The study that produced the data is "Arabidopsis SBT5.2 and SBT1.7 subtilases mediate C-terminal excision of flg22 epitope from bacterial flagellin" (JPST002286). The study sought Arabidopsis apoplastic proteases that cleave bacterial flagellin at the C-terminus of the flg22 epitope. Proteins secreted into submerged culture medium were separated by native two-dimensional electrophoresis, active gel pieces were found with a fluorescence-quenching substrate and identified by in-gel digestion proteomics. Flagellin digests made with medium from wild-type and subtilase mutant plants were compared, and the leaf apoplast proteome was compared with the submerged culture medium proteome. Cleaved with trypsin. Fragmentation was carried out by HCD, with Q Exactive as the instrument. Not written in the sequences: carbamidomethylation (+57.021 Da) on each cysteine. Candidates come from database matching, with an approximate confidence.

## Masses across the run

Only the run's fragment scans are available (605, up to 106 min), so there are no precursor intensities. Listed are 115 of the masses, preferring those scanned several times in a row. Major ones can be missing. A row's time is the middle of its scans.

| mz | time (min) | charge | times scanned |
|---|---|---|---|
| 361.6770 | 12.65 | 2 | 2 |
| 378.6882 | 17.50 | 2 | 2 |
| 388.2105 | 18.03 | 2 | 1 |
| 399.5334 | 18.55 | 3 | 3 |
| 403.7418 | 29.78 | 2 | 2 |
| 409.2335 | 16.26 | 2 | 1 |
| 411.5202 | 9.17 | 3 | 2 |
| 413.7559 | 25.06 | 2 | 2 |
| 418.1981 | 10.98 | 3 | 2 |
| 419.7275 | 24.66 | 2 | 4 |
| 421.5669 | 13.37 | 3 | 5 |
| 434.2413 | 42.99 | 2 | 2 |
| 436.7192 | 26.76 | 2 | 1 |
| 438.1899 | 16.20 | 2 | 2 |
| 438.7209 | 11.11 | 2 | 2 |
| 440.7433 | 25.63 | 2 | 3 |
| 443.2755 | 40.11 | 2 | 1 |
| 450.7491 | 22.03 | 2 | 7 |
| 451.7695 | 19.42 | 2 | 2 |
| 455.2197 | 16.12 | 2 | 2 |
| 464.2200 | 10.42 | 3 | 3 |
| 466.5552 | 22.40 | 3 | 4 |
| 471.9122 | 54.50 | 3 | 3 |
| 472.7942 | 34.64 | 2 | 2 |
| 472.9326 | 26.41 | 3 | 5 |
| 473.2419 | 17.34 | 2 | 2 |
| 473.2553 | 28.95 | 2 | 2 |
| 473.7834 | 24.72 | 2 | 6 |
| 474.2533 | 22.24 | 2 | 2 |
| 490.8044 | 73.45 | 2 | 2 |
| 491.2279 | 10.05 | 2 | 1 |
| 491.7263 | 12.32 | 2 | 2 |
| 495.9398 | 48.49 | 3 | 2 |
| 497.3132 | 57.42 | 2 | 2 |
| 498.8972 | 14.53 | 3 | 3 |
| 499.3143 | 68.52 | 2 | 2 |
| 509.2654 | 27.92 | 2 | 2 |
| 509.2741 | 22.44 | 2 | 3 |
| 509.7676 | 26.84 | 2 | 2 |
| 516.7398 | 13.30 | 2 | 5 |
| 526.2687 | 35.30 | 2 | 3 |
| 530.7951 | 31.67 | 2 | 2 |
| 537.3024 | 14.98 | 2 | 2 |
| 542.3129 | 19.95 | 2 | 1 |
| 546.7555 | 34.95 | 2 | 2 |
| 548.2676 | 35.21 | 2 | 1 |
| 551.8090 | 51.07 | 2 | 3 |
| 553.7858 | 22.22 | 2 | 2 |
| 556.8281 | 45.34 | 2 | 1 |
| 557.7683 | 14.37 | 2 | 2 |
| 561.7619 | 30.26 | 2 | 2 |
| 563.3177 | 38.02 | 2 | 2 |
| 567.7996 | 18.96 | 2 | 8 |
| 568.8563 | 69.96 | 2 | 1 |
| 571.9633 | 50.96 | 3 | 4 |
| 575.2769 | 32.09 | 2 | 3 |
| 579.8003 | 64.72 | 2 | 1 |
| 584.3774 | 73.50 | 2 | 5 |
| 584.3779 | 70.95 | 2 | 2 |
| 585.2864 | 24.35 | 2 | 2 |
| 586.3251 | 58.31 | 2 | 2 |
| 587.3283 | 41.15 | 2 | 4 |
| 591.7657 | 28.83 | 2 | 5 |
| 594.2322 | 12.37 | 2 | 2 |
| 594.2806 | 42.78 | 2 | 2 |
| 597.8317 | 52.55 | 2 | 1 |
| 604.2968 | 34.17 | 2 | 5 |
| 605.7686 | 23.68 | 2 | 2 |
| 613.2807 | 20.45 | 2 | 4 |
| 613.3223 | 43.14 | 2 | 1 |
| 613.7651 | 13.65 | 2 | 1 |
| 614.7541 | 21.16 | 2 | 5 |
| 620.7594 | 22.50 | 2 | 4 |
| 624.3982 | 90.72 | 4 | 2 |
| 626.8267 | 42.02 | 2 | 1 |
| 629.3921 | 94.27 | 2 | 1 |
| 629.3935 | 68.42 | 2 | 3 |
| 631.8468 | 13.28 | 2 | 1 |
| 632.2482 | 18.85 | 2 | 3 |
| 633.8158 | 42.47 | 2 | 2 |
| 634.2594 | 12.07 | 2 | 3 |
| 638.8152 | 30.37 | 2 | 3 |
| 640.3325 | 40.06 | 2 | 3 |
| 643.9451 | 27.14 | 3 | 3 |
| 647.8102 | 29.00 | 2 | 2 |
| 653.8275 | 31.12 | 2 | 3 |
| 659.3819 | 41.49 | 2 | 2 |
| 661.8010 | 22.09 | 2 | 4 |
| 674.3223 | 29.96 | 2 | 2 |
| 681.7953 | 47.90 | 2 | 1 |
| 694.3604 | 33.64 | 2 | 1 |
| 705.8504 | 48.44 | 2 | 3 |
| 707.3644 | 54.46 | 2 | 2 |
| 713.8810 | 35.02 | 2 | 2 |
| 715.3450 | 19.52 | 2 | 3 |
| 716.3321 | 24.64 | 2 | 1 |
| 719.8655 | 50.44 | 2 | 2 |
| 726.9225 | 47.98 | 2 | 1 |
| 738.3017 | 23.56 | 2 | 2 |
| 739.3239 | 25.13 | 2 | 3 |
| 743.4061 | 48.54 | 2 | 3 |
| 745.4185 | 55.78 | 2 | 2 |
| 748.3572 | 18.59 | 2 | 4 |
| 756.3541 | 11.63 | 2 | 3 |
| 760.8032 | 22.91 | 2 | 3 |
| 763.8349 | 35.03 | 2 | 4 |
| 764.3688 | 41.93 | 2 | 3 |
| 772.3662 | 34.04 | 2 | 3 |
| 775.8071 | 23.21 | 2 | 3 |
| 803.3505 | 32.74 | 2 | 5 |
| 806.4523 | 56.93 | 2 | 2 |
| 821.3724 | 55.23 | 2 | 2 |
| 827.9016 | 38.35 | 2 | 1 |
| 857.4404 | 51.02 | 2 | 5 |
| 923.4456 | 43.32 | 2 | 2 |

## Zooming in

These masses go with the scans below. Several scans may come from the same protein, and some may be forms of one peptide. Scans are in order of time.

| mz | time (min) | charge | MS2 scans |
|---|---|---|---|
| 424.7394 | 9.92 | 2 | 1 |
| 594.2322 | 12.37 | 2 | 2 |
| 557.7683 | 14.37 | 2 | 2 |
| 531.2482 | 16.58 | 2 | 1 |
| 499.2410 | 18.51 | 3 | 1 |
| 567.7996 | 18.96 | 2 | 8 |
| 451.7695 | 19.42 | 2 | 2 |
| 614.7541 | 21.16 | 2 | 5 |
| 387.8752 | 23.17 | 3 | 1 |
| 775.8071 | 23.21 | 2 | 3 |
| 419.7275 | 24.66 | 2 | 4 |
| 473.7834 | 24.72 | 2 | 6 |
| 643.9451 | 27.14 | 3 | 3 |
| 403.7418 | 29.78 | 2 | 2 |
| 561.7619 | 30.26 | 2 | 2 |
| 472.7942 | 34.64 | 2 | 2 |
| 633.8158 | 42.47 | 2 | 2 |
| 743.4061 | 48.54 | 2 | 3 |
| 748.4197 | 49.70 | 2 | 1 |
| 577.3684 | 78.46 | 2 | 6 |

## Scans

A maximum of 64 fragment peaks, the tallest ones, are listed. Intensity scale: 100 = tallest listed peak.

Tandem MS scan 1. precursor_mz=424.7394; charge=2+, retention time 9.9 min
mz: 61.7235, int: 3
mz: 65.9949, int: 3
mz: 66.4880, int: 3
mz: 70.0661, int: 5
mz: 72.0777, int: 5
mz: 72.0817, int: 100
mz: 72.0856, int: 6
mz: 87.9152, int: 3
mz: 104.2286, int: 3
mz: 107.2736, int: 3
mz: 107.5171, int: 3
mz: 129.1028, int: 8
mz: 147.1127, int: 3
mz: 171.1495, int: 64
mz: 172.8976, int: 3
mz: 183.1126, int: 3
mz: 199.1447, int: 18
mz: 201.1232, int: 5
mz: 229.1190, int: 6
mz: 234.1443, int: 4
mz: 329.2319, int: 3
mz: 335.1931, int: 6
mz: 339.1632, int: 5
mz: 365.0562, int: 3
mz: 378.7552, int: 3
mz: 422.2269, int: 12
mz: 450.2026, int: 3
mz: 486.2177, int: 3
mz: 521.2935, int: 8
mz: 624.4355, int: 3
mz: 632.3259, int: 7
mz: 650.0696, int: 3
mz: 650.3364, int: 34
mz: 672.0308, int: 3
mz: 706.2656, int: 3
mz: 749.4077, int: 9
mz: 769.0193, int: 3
What it could be:
#1 VVEVSTSK [very strong, 98%]
Annotation: 147.1127 (y1 +K); 234.1443 (y2 +S); 335.1931 (y3 +T); 422.2269 (y4 +S); 521.2935 (y5 +V); 650.3364 (y6 +E); 749.4077 (y7 +V); 199.1447 (b2 +VV); 129.1028 (y1-H2O); 632.3259 (y6-H2O); 171.1495 (a2); 201.1232 (VE-CO internal); 229.1190 (VE internal); 72.0817 (V immonium)

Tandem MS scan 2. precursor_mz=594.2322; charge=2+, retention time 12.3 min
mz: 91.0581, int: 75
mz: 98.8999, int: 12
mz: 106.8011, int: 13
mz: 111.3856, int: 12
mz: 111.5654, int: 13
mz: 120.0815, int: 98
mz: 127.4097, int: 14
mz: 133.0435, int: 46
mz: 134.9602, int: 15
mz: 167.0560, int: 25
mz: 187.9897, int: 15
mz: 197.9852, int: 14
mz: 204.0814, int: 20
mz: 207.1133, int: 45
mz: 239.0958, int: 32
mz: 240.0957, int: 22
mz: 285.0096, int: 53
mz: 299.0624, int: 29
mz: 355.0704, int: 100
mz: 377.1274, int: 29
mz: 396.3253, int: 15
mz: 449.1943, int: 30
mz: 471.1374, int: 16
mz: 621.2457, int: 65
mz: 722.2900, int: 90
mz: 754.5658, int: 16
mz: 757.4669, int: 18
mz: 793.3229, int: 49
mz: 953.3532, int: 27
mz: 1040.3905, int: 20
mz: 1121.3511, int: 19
What it could be:
#1 FSCATGDCGGR [very strong, 98%]
Annotation: 449.1943 (y4); 621.2457 (y6 +GD); 722.2900 (y7 +T); 793.3229 (y8 +A); 953.3532 (y9 +C); 1040.3905 (y10 +S); 377.1274 (b3-H2O); 207.1133 (a2); 120.0815 (F immonium); 133.0435 (C(cam) immonium)

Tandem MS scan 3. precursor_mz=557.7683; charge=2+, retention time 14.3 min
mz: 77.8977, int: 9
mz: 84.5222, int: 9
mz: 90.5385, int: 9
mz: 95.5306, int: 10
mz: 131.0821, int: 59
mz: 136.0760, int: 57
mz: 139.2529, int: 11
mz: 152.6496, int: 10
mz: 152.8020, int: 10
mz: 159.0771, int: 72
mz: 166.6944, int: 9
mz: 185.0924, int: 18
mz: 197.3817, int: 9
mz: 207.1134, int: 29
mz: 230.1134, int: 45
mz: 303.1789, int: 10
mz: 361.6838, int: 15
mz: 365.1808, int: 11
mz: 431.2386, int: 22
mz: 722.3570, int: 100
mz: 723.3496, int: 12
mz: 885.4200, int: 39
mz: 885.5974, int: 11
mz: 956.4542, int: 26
What it could be:
#1 SAAYYQQGAR [strong, 85%]
Annotation: 303.1789 (y3 +GAR); 431.2386 (y4 +Q); 722.3570 (y6 +YQ); 361.6838 (y6^2+); 885.4200 (y7 +Y); 956.4542 (y8 +A); 159.0771 (b2 +SA); 230.1134 (b3 +A); 131.0821 (a2); 136.0760 (Y immonium)

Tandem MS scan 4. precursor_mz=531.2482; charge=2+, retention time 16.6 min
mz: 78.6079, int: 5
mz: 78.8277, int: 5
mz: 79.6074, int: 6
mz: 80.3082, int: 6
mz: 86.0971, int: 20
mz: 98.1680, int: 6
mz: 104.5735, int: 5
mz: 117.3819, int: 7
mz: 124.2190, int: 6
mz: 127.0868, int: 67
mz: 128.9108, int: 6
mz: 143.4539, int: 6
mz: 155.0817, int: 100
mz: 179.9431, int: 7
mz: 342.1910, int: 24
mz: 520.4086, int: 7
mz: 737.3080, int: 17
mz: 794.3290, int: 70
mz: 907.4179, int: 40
What it could be:
#1 GPLGGCCGGVK [strong, 85%]
Annotation: 737.3080 (y7); 794.3290 (y8 +G); 907.4179 (y9 +L); 155.0817 (b2 +GP); 127.0868 (a2); 86.0971 (L/I immonium)

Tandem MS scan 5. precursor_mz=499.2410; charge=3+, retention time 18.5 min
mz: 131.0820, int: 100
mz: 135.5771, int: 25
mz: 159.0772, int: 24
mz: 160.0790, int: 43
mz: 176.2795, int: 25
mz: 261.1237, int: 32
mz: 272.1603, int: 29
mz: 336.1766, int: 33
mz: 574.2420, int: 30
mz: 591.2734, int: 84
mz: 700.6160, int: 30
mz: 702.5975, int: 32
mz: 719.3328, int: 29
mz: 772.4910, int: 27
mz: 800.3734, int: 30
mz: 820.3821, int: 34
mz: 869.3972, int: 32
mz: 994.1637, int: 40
What it could be:
#1 SAIMTTATQTNNDK [strong, 90%]
Annotation: 591.2734 (y5); 719.3328 (y6 +Q); 820.3821 (y7 +T); 159.0772 (b2 +SA); 272.1603 (b3 +I); 574.2420 (y5-NH3); 131.0820 (a2)

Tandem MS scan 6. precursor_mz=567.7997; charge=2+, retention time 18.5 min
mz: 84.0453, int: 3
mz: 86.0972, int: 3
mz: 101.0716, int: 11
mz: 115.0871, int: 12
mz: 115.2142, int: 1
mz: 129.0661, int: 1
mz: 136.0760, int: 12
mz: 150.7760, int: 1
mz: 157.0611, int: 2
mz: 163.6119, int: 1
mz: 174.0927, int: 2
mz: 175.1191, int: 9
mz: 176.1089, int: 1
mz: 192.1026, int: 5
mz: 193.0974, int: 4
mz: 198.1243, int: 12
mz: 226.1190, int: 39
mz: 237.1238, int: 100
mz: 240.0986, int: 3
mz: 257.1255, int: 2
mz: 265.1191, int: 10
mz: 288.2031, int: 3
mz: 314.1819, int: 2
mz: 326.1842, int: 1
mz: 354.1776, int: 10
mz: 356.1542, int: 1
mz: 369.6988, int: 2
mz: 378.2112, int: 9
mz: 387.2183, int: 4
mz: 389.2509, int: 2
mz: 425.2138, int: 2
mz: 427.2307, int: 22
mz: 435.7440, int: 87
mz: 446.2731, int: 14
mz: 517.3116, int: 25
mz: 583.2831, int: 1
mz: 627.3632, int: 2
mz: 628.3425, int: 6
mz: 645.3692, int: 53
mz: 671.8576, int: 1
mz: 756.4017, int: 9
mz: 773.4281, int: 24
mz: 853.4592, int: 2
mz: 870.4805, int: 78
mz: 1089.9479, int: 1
What it could be:
#1 TYPQQAGTIR [very strong, 99%]
Annotation: 175.1191 (y1 +R); 288.2031 (y2 +I); 389.2509 (y3 +T); 446.2731 (y4 +G); 517.3116 (y5 +A); 645.3692 (y6 +Q); 773.4281 (y7 +Q); 387.2183 (y7^2+); 870.4805 (y8 +P); 435.7440 (y8^2+); 265.1191 (b2 +TY); 627.3632 (y6-H2O); 628.3425 (y6-NH3); 314.1819 (y6-H2O^2+); 756.4017 (y7-NH3); 378.2112 (y7-H2O^2+); 853.4592 (y8-NH3); 427.2307 (y8-NH3^2+); 237.1238 (a2); 129.0661 (AG internal); 198.1243 (PQ-CO internal); 226.1190 (PQ internal); 257.1255 (QQ internal); 354.1776 (PQQ internal); 425.2138 (PQQA internal); 583.2831 (PQQAGT internal); 84.0453 (Q-NH3 immonium); 86.0972 (L/I immonium); 101.0716 (Q immonium); 136.0760 (Y immonium)

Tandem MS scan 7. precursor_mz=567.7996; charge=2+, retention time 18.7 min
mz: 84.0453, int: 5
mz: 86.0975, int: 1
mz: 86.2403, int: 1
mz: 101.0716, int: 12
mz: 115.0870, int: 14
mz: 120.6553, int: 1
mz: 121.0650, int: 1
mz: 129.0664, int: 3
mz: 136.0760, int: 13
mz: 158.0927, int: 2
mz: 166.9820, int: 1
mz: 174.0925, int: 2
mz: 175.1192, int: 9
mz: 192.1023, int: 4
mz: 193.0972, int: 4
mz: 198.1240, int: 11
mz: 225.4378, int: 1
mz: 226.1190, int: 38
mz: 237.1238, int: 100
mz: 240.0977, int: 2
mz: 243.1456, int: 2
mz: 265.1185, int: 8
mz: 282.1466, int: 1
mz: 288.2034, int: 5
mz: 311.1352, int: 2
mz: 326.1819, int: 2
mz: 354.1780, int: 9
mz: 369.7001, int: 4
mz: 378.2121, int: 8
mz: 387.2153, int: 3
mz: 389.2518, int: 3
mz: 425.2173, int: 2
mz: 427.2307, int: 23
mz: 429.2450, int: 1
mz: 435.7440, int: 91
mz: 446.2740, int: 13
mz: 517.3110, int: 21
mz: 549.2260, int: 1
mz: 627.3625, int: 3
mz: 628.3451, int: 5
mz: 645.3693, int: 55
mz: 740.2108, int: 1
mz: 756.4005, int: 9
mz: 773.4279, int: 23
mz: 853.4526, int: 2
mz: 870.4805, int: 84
The same precursor as scan 6 and at about the same time. Recurring here: that scan's y3, y4, y5, y6, y7, y7^2+, y8 and y8^2+.
What it could be:
#1 TYPQQAGTIR [very strong, 99%]
Annotation: 175.1192 (y1 +R); 288.2034 (y2 +I); 389.2518 (y3 +T); 446.2740 (y4 +G); 517.3110 (y5 +A); 645.3693 (y6 +Q); 773.4279 (y7 +Q); 387.2153 (y7^2+); 870.4805 (y8 +P); 435.7440 (y8^2+); 265.1185 (b2 +TY); 158.0927 (y1-NH3); 429.2450 (y4-NH3); 627.3625 (y6-H2O); 628.3451 (y6-NH3); 756.4005 (y7-NH3); 378.2121 (y7-H2O^2+); 853.4526 (y8-NH3); 427.2307 (y8-NH3^2+); 237.1238 (a2); 129.0664 (AG internal); 198.1240 (PQ-CO internal); 226.1190 (PQ internal); 354.1780 (PQQ internal); 425.2173 (PQQA internal); 84.0453 (Q-NH3 immonium); 86.0975 (L/I immonium); 101.0716 (Q immonium); 136.0760 (Y immonium)

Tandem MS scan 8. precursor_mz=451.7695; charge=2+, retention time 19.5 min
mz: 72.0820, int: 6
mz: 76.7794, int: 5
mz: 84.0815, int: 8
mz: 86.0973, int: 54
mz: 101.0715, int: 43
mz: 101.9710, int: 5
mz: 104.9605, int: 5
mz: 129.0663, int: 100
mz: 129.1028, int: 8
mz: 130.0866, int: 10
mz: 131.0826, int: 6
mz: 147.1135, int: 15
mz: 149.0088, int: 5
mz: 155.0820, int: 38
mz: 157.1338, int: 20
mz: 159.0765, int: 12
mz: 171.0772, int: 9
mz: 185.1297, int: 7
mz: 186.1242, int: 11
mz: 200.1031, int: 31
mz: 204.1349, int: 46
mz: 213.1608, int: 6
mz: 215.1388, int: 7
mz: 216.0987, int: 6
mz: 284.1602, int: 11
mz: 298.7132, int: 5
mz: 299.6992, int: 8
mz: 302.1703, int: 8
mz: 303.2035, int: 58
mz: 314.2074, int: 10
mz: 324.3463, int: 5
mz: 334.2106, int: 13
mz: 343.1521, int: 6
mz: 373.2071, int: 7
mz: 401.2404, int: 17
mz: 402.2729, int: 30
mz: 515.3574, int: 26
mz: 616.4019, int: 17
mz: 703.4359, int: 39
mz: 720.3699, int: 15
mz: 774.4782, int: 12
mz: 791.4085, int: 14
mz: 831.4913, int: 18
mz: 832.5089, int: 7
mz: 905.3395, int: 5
What it could be:
#1 QASTVVIGK [strong, 95%]
Annotation: 147.1135 (y1 +K); 204.1349 (y2 +G); 515.3574 (y5 +VVI); 616.4019 (y6 +T); 703.4359 (y7 +S); 774.4782 (y8 +A); 200.1031 (b2 +QA); 129.1028 (y1-H2O); 130.0866 (y1-NH3); 186.1242 (y2-H2O); 299.6992 (y6-H2O^2+); 101.0715 (a1); 72.0820 (V immonium); 84.0815 (K-NH3 immonium); 86.0973 (L/I immonium)

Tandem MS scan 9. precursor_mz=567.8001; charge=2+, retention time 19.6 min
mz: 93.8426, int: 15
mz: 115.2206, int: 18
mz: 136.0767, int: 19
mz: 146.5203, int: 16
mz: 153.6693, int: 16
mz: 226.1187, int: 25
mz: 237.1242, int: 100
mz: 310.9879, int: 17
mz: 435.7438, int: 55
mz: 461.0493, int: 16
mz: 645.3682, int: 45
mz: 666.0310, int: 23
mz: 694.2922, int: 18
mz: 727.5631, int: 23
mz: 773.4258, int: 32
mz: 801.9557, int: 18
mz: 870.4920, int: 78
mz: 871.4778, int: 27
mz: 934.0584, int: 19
Same precursor as scan 6. Recurring here: scan 6's y6, y7, y8 and y8^2+.
What it could be:
#1 TYPQQAGTIR [strong, 85%]
Annotation: 645.3682 (y6); 773.4258 (y7 +Q); 870.4920 (y8 +P); 435.7438 (y8^2+); 237.1242 (a2); 226.1187 (PQ internal); 136.0767 (Y immonium)

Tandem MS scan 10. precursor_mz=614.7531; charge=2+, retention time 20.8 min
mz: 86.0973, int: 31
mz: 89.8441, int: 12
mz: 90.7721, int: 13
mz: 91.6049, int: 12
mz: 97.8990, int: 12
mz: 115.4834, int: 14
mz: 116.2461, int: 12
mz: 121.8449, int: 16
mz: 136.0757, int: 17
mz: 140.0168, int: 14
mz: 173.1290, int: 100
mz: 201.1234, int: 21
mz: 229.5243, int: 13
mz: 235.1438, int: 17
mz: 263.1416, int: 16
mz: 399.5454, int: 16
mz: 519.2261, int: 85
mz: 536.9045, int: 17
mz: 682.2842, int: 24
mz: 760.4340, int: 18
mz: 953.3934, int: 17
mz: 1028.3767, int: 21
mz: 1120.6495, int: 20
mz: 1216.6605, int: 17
What it could be:
#1 SIDCAYPCDK [moderate, 65%]
Annotation: 519.2261 (y4); 682.2842 (y5 +Y); 1028.3767 (y8 +DCA); 201.1234 (b2 +SI); 173.1290 (a2); 86.0973 (L/I immonium); 136.0757 (Y immonium)

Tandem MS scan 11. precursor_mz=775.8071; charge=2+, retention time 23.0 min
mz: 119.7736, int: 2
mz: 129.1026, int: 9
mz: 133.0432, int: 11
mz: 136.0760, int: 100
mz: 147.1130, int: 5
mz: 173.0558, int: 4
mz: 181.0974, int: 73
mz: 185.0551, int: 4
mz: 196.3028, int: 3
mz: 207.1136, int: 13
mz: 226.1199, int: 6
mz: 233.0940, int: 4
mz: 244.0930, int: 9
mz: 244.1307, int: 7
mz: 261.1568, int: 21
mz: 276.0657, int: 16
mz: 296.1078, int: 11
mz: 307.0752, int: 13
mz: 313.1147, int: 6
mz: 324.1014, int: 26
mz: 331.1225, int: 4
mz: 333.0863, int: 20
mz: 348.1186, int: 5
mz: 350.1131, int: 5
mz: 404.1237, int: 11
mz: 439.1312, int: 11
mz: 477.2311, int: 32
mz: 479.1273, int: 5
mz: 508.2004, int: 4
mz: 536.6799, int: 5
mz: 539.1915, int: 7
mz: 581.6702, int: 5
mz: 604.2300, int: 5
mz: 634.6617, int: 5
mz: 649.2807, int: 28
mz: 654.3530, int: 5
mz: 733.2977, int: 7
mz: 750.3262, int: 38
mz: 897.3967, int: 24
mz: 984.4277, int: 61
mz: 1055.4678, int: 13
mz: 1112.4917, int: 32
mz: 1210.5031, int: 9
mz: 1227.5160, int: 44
What it could be:
#1 YCDGASFTGDSENK [very strong, 99%]
Annotation: 147.1130 (y1 +K); 261.1568 (y2 +N); 477.2311 (y4 +SE); 649.2807 (y6 +GD); 750.3262 (y7 +T); 897.3967 (y8 +F); 984.4277 (y9 +S); 1055.4678 (y10 +A); 1112.4917 (y11 +G); 1227.5160 (y12 +D); 324.1014 (b2 +YC); 439.1312 (b3 +D); 129.1026 (y1-H2O); 244.1307 (y2-NH3); 733.2977 (y7-NH3); 296.1078 (a2); 173.0558 (DG internal); 244.0930 (EN internal); 276.0657 (CD internal); 333.0863 (CDG internal); 404.1237 (CDGA internal); 133.0432 (C(cam) immonium); 136.0760 (Y immonium)

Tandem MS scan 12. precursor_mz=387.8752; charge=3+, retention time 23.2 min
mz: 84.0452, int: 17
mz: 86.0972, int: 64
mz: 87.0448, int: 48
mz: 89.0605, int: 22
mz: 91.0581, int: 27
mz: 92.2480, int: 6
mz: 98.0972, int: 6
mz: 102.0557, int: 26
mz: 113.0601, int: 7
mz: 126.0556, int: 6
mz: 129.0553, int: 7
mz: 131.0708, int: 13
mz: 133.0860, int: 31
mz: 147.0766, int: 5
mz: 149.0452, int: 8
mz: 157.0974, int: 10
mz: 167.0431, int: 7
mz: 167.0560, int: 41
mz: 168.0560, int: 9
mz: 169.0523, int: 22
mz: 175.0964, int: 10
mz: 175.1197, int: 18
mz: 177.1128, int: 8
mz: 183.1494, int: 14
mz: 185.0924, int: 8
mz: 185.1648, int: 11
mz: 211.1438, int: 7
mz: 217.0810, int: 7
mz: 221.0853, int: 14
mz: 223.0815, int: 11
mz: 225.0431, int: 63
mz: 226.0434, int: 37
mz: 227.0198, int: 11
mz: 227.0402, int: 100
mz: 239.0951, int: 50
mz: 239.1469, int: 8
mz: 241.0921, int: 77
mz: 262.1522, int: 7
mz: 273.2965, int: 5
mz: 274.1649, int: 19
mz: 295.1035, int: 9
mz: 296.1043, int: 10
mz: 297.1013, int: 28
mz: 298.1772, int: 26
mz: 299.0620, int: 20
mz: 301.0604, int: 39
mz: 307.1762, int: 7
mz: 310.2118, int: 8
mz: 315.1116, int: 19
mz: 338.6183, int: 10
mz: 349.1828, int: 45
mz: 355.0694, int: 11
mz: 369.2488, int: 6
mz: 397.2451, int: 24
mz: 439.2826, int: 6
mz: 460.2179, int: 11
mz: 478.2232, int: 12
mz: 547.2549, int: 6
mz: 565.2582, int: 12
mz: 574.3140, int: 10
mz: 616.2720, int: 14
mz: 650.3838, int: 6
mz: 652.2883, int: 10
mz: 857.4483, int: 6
What it could be:
#1 SPIVISSESSR [very strong, 99%]
Annotation: 175.1197 (y1 +R); 262.1522 (y2 +S); 349.1828 (y3 +S); 175.0964 (y3^2+); 478.2232 (y4 +E); 565.2582 (y5 +S); 652.2883 (y6 +S); 185.0924 (b2 +SP); 298.1772 (b3 +I); 397.2451 (b4 +V); 460.2179 (y4-H2O); 547.2549 (y5-H2O); 157.0974 (a2); 369.2488 (a4); 310.2118 (PIV internal); 84.0452 (E-H2O immonium); 86.0972 (L/I immonium); 102.0557 (E immonium)

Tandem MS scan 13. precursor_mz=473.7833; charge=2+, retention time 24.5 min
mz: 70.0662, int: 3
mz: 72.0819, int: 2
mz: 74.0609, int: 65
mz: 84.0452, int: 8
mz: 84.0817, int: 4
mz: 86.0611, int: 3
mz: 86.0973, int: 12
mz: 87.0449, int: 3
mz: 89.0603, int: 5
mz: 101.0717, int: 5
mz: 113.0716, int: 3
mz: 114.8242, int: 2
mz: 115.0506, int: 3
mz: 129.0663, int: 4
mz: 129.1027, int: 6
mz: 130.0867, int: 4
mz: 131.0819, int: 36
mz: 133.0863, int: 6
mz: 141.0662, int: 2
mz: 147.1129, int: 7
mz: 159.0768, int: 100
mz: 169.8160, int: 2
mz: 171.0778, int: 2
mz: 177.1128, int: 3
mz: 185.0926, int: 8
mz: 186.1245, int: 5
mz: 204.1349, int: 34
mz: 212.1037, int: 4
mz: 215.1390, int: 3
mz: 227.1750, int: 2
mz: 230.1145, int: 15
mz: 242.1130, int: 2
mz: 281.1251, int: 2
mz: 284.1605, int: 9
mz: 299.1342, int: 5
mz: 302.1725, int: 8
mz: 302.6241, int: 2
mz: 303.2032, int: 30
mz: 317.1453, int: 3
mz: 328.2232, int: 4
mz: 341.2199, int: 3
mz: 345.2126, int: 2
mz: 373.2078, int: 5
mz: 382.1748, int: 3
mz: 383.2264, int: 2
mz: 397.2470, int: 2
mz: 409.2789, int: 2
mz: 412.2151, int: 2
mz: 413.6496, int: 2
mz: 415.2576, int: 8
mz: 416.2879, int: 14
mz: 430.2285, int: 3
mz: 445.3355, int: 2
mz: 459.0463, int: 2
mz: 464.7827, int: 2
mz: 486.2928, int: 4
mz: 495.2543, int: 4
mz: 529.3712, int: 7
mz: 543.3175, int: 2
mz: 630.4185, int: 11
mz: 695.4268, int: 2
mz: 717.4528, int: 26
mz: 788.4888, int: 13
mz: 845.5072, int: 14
What it could be:
#1 TGASTLIVGK [very strong, 99%]
Annotation: 147.1129 (y1 +K); 204.1349 (y2 +G); 303.2032 (y3 +V); 416.2879 (y4 +I); 529.3712 (y5 +L); 630.4185 (y6 +T); 717.4528 (y7 +S); 788.4888 (y8 +A); 845.5072 (y9 +G); 159.0768 (b2 +TG); 230.1145 (b3 +A); 317.1453 (b4 +S); 129.1027 (y1-H2O); 130.0867 (y1-NH3); 186.1245 (y2-H2O); 141.0662 (b2-H2O); 212.1037 (b3-H2O); 299.1342 (b4-H2O); 74.0609 (a1); 131.0819 (a2); 464.7827 (parent-H2O^2+); 101.0717 (GA-CO internal); 129.0663 (GA internal); 215.1390 (TL internal); 227.1750 (LI internal); 284.1605 (STL-H2O internal); 302.1725 (STL internal); 328.2232 (TLI internal); 373.2078 (ASTL internal); 415.2576 (STLI internal); 72.0819 (V immonium); 84.0817 (K-NH3 immonium); 86.0973 (L/I immonium)

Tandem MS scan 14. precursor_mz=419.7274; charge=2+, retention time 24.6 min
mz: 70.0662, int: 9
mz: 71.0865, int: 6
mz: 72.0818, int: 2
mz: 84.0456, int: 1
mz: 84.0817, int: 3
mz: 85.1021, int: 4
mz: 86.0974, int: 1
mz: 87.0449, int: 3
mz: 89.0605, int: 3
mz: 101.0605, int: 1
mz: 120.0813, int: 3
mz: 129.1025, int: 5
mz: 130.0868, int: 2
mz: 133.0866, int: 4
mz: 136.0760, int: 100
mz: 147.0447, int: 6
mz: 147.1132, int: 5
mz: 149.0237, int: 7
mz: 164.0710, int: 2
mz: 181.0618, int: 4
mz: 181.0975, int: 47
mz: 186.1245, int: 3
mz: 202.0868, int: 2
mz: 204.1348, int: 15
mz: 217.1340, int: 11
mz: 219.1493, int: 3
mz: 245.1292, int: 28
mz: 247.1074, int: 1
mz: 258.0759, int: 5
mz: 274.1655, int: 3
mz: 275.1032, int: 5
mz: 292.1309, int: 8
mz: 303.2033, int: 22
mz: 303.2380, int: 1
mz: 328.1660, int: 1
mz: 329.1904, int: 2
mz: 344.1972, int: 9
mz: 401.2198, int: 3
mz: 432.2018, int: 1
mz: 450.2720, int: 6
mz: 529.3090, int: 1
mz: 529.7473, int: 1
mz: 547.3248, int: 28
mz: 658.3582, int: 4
What it could be:
#1 YQPFVGK [strong, 85%]
Annotation: 147.1132 (y1 +K); 204.1348 (y2 +G); 303.2033 (y3 +V); 450.2720 (y4 +F); 547.3248 (y5 +P); 274.1655 (y5^2+); 292.1309 (b2 +YQ); 129.1025 (y1-H2O); 130.0868 (y1-NH3); 186.1245 (y2-H2O); 658.3582 (y6-NH3); 275.1032 (b2-NH3); 217.1340 (PF-CO internal); 245.1292 (PF internal); 344.1972 (PFV internal); 401.2198 (PFVG internal); 70.0662 (P immonium); 72.0818 (V immonium); 84.0456 (Q-NH3 immonium); 84.0817 (K-NH3 immonium); 120.0813 (F immonium); 136.0760 (Y immonium)

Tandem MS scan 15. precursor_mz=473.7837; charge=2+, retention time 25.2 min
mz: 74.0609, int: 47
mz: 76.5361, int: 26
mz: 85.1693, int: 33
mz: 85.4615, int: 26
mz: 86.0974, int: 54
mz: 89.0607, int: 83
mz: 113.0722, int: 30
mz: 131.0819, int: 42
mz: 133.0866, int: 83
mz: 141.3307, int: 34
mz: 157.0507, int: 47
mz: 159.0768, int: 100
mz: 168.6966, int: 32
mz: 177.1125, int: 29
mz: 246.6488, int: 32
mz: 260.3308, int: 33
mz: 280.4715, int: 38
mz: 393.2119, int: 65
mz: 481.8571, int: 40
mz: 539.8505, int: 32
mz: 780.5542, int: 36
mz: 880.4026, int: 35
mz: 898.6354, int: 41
What it could be: no peptide assigned

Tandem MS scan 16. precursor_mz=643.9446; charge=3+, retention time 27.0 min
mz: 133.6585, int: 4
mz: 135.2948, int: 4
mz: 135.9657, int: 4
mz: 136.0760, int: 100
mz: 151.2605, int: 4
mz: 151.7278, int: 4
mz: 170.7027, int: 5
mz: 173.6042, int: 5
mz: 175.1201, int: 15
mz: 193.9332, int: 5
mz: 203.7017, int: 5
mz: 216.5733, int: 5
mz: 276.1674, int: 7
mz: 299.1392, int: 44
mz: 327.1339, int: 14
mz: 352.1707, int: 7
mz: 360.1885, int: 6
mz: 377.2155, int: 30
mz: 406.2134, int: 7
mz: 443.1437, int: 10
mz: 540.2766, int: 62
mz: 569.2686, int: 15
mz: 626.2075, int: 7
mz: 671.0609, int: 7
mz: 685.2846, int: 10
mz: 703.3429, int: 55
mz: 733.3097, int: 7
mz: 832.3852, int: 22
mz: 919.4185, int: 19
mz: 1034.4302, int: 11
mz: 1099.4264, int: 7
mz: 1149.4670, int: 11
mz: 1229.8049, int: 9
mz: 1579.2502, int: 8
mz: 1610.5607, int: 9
What it could be:
#1 YYKNPDDDSEYYTTR [very strong, 99%]
Annotation: 175.1201 (y1 +R); 276.1674 (y2 +T); 377.2155 (y3 +T); 540.2766 (y4 +Y); 703.3429 (y5 +Y); 352.1707 (y5^2+); 832.3852 (y6 +E); 919.4185 (y7 +S); 1034.4302 (y8 +D); 1149.4670 (y9 +D); 327.1339 (b2 +YY); 569.2686 (b4 +KN); 360.1885 (y3-NH3); 299.1392 (a2); 443.1437 (PDDD internal); 136.0760 (Y immonium)

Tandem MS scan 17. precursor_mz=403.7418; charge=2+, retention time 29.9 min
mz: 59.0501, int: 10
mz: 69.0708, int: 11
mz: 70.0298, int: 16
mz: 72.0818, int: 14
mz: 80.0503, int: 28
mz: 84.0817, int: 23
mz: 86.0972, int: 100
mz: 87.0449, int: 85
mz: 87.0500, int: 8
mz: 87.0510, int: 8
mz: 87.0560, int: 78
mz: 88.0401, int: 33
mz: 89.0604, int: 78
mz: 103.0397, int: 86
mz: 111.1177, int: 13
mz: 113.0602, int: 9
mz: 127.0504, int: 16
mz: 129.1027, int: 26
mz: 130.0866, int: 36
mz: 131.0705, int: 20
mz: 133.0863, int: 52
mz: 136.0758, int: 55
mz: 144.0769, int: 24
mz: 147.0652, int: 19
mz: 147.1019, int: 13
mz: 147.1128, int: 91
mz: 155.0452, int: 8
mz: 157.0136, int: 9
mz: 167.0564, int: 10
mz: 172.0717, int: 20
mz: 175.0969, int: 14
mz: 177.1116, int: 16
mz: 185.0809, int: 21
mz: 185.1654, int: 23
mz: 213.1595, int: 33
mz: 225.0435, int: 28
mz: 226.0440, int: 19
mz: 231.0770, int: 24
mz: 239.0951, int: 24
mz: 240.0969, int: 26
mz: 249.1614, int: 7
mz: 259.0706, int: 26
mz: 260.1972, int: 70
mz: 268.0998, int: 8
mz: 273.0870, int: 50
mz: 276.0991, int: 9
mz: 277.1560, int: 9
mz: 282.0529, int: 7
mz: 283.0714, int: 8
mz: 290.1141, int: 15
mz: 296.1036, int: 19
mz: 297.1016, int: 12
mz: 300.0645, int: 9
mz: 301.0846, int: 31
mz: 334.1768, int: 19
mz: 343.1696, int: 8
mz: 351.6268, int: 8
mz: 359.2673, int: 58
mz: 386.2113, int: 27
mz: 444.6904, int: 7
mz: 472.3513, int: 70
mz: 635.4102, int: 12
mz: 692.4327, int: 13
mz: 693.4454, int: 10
What it could be:
#1 NGYIVIK [strong, 95%]
Annotation: 147.1128 (y1 +K); 260.1972 (y2 +I); 359.2673 (y3 +V); 472.3513 (y4 +I); 635.4102 (y5 +Y); 692.4327 (y6 +G); 172.0717 (b2 +NG); 129.1027 (y1-H2O); 130.0866 (y1-NH3); 155.0452 (b2-NH3); 87.0560 (a1); 144.0769 (a2); 334.1768 (GYI internal); 72.0818 (V immonium); 84.0817 (K-NH3 immonium); 86.0972 (L/I immonium); 136.0758 (Y immonium)

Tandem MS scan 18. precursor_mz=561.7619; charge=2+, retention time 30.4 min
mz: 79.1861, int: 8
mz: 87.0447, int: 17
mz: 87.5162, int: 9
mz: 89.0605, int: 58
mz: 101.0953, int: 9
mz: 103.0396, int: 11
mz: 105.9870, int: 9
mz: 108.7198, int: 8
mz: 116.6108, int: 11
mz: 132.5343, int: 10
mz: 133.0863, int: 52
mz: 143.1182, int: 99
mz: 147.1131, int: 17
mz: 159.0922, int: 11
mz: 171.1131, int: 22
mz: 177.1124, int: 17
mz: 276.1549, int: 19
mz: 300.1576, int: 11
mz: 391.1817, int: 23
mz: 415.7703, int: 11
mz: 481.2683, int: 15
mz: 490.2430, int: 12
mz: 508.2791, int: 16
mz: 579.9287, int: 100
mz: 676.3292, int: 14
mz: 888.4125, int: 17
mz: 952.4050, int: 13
What it could be:
#1 AVEM(+15.99)WVDEK [very strong, 98%]
Annotation: 147.1131 (y1 +K); 276.1549 (y2 +E); 391.1817 (y3 +D); 490.2430 (y4 +V); 676.3292 (y5 +W); 952.4050 (y7 +EM(+15.99)); 171.1131 (b2 +AV); 300.1576 (b3 +E); 888.4125 (y7-CH4SO); 143.1182 (a2); 159.0922 (W immonium)

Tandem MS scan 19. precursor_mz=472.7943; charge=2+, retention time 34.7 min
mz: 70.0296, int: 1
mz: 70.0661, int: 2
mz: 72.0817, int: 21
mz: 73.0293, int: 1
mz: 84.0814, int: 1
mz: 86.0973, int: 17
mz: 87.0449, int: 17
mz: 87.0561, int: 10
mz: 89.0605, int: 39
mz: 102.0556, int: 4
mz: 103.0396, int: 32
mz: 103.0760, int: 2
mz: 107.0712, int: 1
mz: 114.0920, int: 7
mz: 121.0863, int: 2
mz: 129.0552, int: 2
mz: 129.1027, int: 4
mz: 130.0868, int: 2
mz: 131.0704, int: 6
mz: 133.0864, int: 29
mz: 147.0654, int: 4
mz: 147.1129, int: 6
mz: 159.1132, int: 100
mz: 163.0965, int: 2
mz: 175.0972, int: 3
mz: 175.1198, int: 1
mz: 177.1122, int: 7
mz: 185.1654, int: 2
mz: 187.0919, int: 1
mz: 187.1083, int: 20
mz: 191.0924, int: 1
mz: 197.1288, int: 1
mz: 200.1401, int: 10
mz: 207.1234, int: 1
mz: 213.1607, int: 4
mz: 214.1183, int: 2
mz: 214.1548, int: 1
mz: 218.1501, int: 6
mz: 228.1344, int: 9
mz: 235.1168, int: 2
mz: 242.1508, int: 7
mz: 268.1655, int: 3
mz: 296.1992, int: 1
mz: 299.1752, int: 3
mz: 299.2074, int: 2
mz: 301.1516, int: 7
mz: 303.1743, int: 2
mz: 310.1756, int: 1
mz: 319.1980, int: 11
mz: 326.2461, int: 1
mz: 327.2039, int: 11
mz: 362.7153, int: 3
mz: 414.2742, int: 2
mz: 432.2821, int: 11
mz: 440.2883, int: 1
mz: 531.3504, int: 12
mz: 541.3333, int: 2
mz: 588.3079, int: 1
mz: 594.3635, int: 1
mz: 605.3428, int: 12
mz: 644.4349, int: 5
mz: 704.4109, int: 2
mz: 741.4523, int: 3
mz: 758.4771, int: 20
What it could be:
#1 SVNLVLTAK [very strong, 98%]
Annotation: 147.1129 (y1 +K); 218.1501 (y2 +A); 319.1980 (y3 +T); 432.2821 (y4 +L); 531.3504 (y5 +V); 644.4349 (y6 +L); 758.4771 (y7 +N); 187.1083 (b2 +SV); 301.1516 (b3 +N); 129.1027 (y1-H2O); 130.0868 (y1-NH3); 200.1401 (y2-H2O); 414.2742 (y4-H2O); 741.4523 (y7-NH3); 159.1132 (a2); 185.1654 (LV-CO internal); 213.1607 (LV internal); 214.1183 (VN internal); 228.1344 (NL internal); 326.2461 (LVL internal); 327.2039 (VNL internal); 440.2883 (NLVL internal); 72.0817 (V immonium); 84.0814 (K-NH3 immonium); 86.0973 (L/I immonium); 87.0561 (N immonium)

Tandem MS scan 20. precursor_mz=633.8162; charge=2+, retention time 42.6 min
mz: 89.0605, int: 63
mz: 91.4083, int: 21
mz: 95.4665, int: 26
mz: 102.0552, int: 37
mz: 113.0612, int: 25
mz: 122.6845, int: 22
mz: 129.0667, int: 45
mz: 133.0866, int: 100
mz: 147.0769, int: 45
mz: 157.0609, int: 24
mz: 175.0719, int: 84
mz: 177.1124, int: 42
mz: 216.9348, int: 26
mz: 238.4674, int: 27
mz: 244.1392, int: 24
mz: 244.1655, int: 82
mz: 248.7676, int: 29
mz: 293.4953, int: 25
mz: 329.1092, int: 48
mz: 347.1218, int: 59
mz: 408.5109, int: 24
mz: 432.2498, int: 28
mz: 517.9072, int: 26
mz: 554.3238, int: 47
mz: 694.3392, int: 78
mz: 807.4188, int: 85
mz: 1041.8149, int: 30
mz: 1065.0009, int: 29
What it could be:
#1 SSGDILFDTSPK [strong, 95%]
Annotation: 244.1655 (y2 +PK); 432.2498 (y4 +TS); 694.3392 (y6 +FD); 807.4188 (y7 +L); 175.0719 (b2 +SS); 347.1218 (b4 +GD); 157.0609 (b2-H2O); 329.1092 (b4-H2O); 147.0769 (a2)

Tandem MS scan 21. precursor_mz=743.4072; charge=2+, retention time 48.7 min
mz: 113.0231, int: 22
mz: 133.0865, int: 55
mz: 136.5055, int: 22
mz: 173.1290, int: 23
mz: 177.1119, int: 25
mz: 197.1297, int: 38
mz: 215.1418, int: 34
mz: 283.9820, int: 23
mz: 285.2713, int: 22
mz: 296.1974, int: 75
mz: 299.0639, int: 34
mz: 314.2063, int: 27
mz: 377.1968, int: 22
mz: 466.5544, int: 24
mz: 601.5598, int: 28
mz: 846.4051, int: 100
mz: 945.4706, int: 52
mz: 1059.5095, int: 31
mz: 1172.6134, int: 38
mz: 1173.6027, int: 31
What it could be: no confident match

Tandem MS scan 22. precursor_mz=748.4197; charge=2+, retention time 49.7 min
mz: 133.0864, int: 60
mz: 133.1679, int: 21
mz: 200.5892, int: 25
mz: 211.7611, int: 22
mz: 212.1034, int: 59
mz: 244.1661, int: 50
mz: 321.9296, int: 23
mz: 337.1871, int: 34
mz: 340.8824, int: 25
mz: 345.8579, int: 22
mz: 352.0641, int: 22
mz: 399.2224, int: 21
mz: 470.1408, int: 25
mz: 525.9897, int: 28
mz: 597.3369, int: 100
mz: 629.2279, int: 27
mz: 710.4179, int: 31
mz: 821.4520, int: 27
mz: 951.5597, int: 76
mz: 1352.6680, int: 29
What it could be:
#1 LGPNYLQLPANAPK [strong, 90%]
Annotation: 244.1661 (y2 +PK); 597.3369 (y6); 710.4179 (y7 +L); 951.5597 (y9 +LQ); 821.4520 (y8-NH3)

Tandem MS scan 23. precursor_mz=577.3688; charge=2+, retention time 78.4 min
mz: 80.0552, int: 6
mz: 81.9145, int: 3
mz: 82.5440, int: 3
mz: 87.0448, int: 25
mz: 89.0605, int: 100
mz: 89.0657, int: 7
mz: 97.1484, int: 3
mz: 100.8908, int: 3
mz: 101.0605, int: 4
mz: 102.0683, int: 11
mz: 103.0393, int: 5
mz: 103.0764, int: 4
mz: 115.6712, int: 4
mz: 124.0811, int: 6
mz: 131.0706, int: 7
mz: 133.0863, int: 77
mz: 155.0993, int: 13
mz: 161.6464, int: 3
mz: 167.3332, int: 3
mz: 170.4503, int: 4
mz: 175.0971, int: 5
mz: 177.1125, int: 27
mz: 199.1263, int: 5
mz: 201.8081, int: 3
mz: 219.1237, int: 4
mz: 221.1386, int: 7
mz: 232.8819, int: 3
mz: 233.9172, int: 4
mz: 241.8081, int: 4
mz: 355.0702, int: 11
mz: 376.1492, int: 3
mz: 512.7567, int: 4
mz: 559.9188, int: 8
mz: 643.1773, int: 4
What it could be: unassigned

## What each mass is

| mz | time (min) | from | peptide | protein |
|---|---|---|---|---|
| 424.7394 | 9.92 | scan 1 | VVEVSTSK | ELF5A-1 (or a close relative) |
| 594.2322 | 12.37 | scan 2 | FSCATGDCGGR | Osmotin-like protein (A0A1U7YF81) |
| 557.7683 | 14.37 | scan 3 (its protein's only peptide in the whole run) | SAAYYQQGAR | Fructose-bisphosphate aldolase (A0A1S4BD66) (rests on one peptide) |
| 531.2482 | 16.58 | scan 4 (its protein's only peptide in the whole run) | GPLGGCCGGVK | Non-specific lipid-transfer protein (A0A1U7VQZ7) (rests on one peptide) |
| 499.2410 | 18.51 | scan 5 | SAIMTTATQTNNDK | CRSP |
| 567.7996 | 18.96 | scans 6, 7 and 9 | TYPQQAGTIR | ELF5A-1 (or a close relative) |
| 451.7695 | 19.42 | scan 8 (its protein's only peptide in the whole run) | QASTVVIGK | F14D7.6 (rests on one peptide) |
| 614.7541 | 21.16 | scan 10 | SIDCAYPCDK (uncertain) | Pectin acetylesterase (A0A1U7WIV7), if the peptide is right |
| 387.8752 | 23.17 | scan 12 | SPIVISSESSR | CRSP |
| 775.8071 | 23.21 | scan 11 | YCDGASFTGDSENK | Pectin acetylesterase (A0A1S4ABL6) |
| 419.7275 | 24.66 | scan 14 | YQPFVGK | Xyloglucan endotransglucosylase/hydrolase (A0A1S4CBM6) |
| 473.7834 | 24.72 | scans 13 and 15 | TGASTLIVGK | Protein EXORDIUM-like 2 (A0A1U7V7E4) |
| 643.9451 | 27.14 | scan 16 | YYKNPDDDSEYYTTR | CRSP |
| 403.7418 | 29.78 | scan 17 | NGYIVIK | ELF5A-1 |
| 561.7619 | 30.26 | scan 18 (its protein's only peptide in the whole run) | AVEM(+15.99)WVDEK | Pathogenesis-related protein 1B (P07053) (rests on one peptide) |
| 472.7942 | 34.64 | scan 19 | SVNLVLTAK | Protein EXORDIUM-like 2 (A0A1U7V7E4) |
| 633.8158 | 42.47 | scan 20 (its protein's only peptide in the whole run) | SSGDILFDTSPK | alpha-glucosidase (A0A1S3XBY8) (rests on one peptide) |
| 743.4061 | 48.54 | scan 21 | unknown | - |
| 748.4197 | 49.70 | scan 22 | LGPNYLQLPANAPK | Catalase (A0A1U7Y628) |
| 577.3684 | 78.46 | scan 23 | unknown | - |

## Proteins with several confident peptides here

- Scans 1, 6, 7, 9 and 17: 3 peptides of Eukaryotic translation initiation factor 5A-1 (ELF5A-1, Q9XI91, Arabidopsis thaliana). These scans cover residues 18-27, 29-35 and 41-48 of its 158 residues. 2 of the peptides could also come from a close relative.
- Scans 5, 12 and 16: 3 peptides of CO(2)-response secreted protease (CRSP, Q9LNU1, Arabidopsis thaliana). These scans cover residues 191-205, 573-586 and 757-767 of its 769 residues.
- Scans 13 and 19: 2 peptides of Protein EXORDIUM-like 2 (LOC104213159, A0A1U7V7E4, Nicotiana sylvestris). These scans cover residues 98-107 and 138-146 of its 302 residues.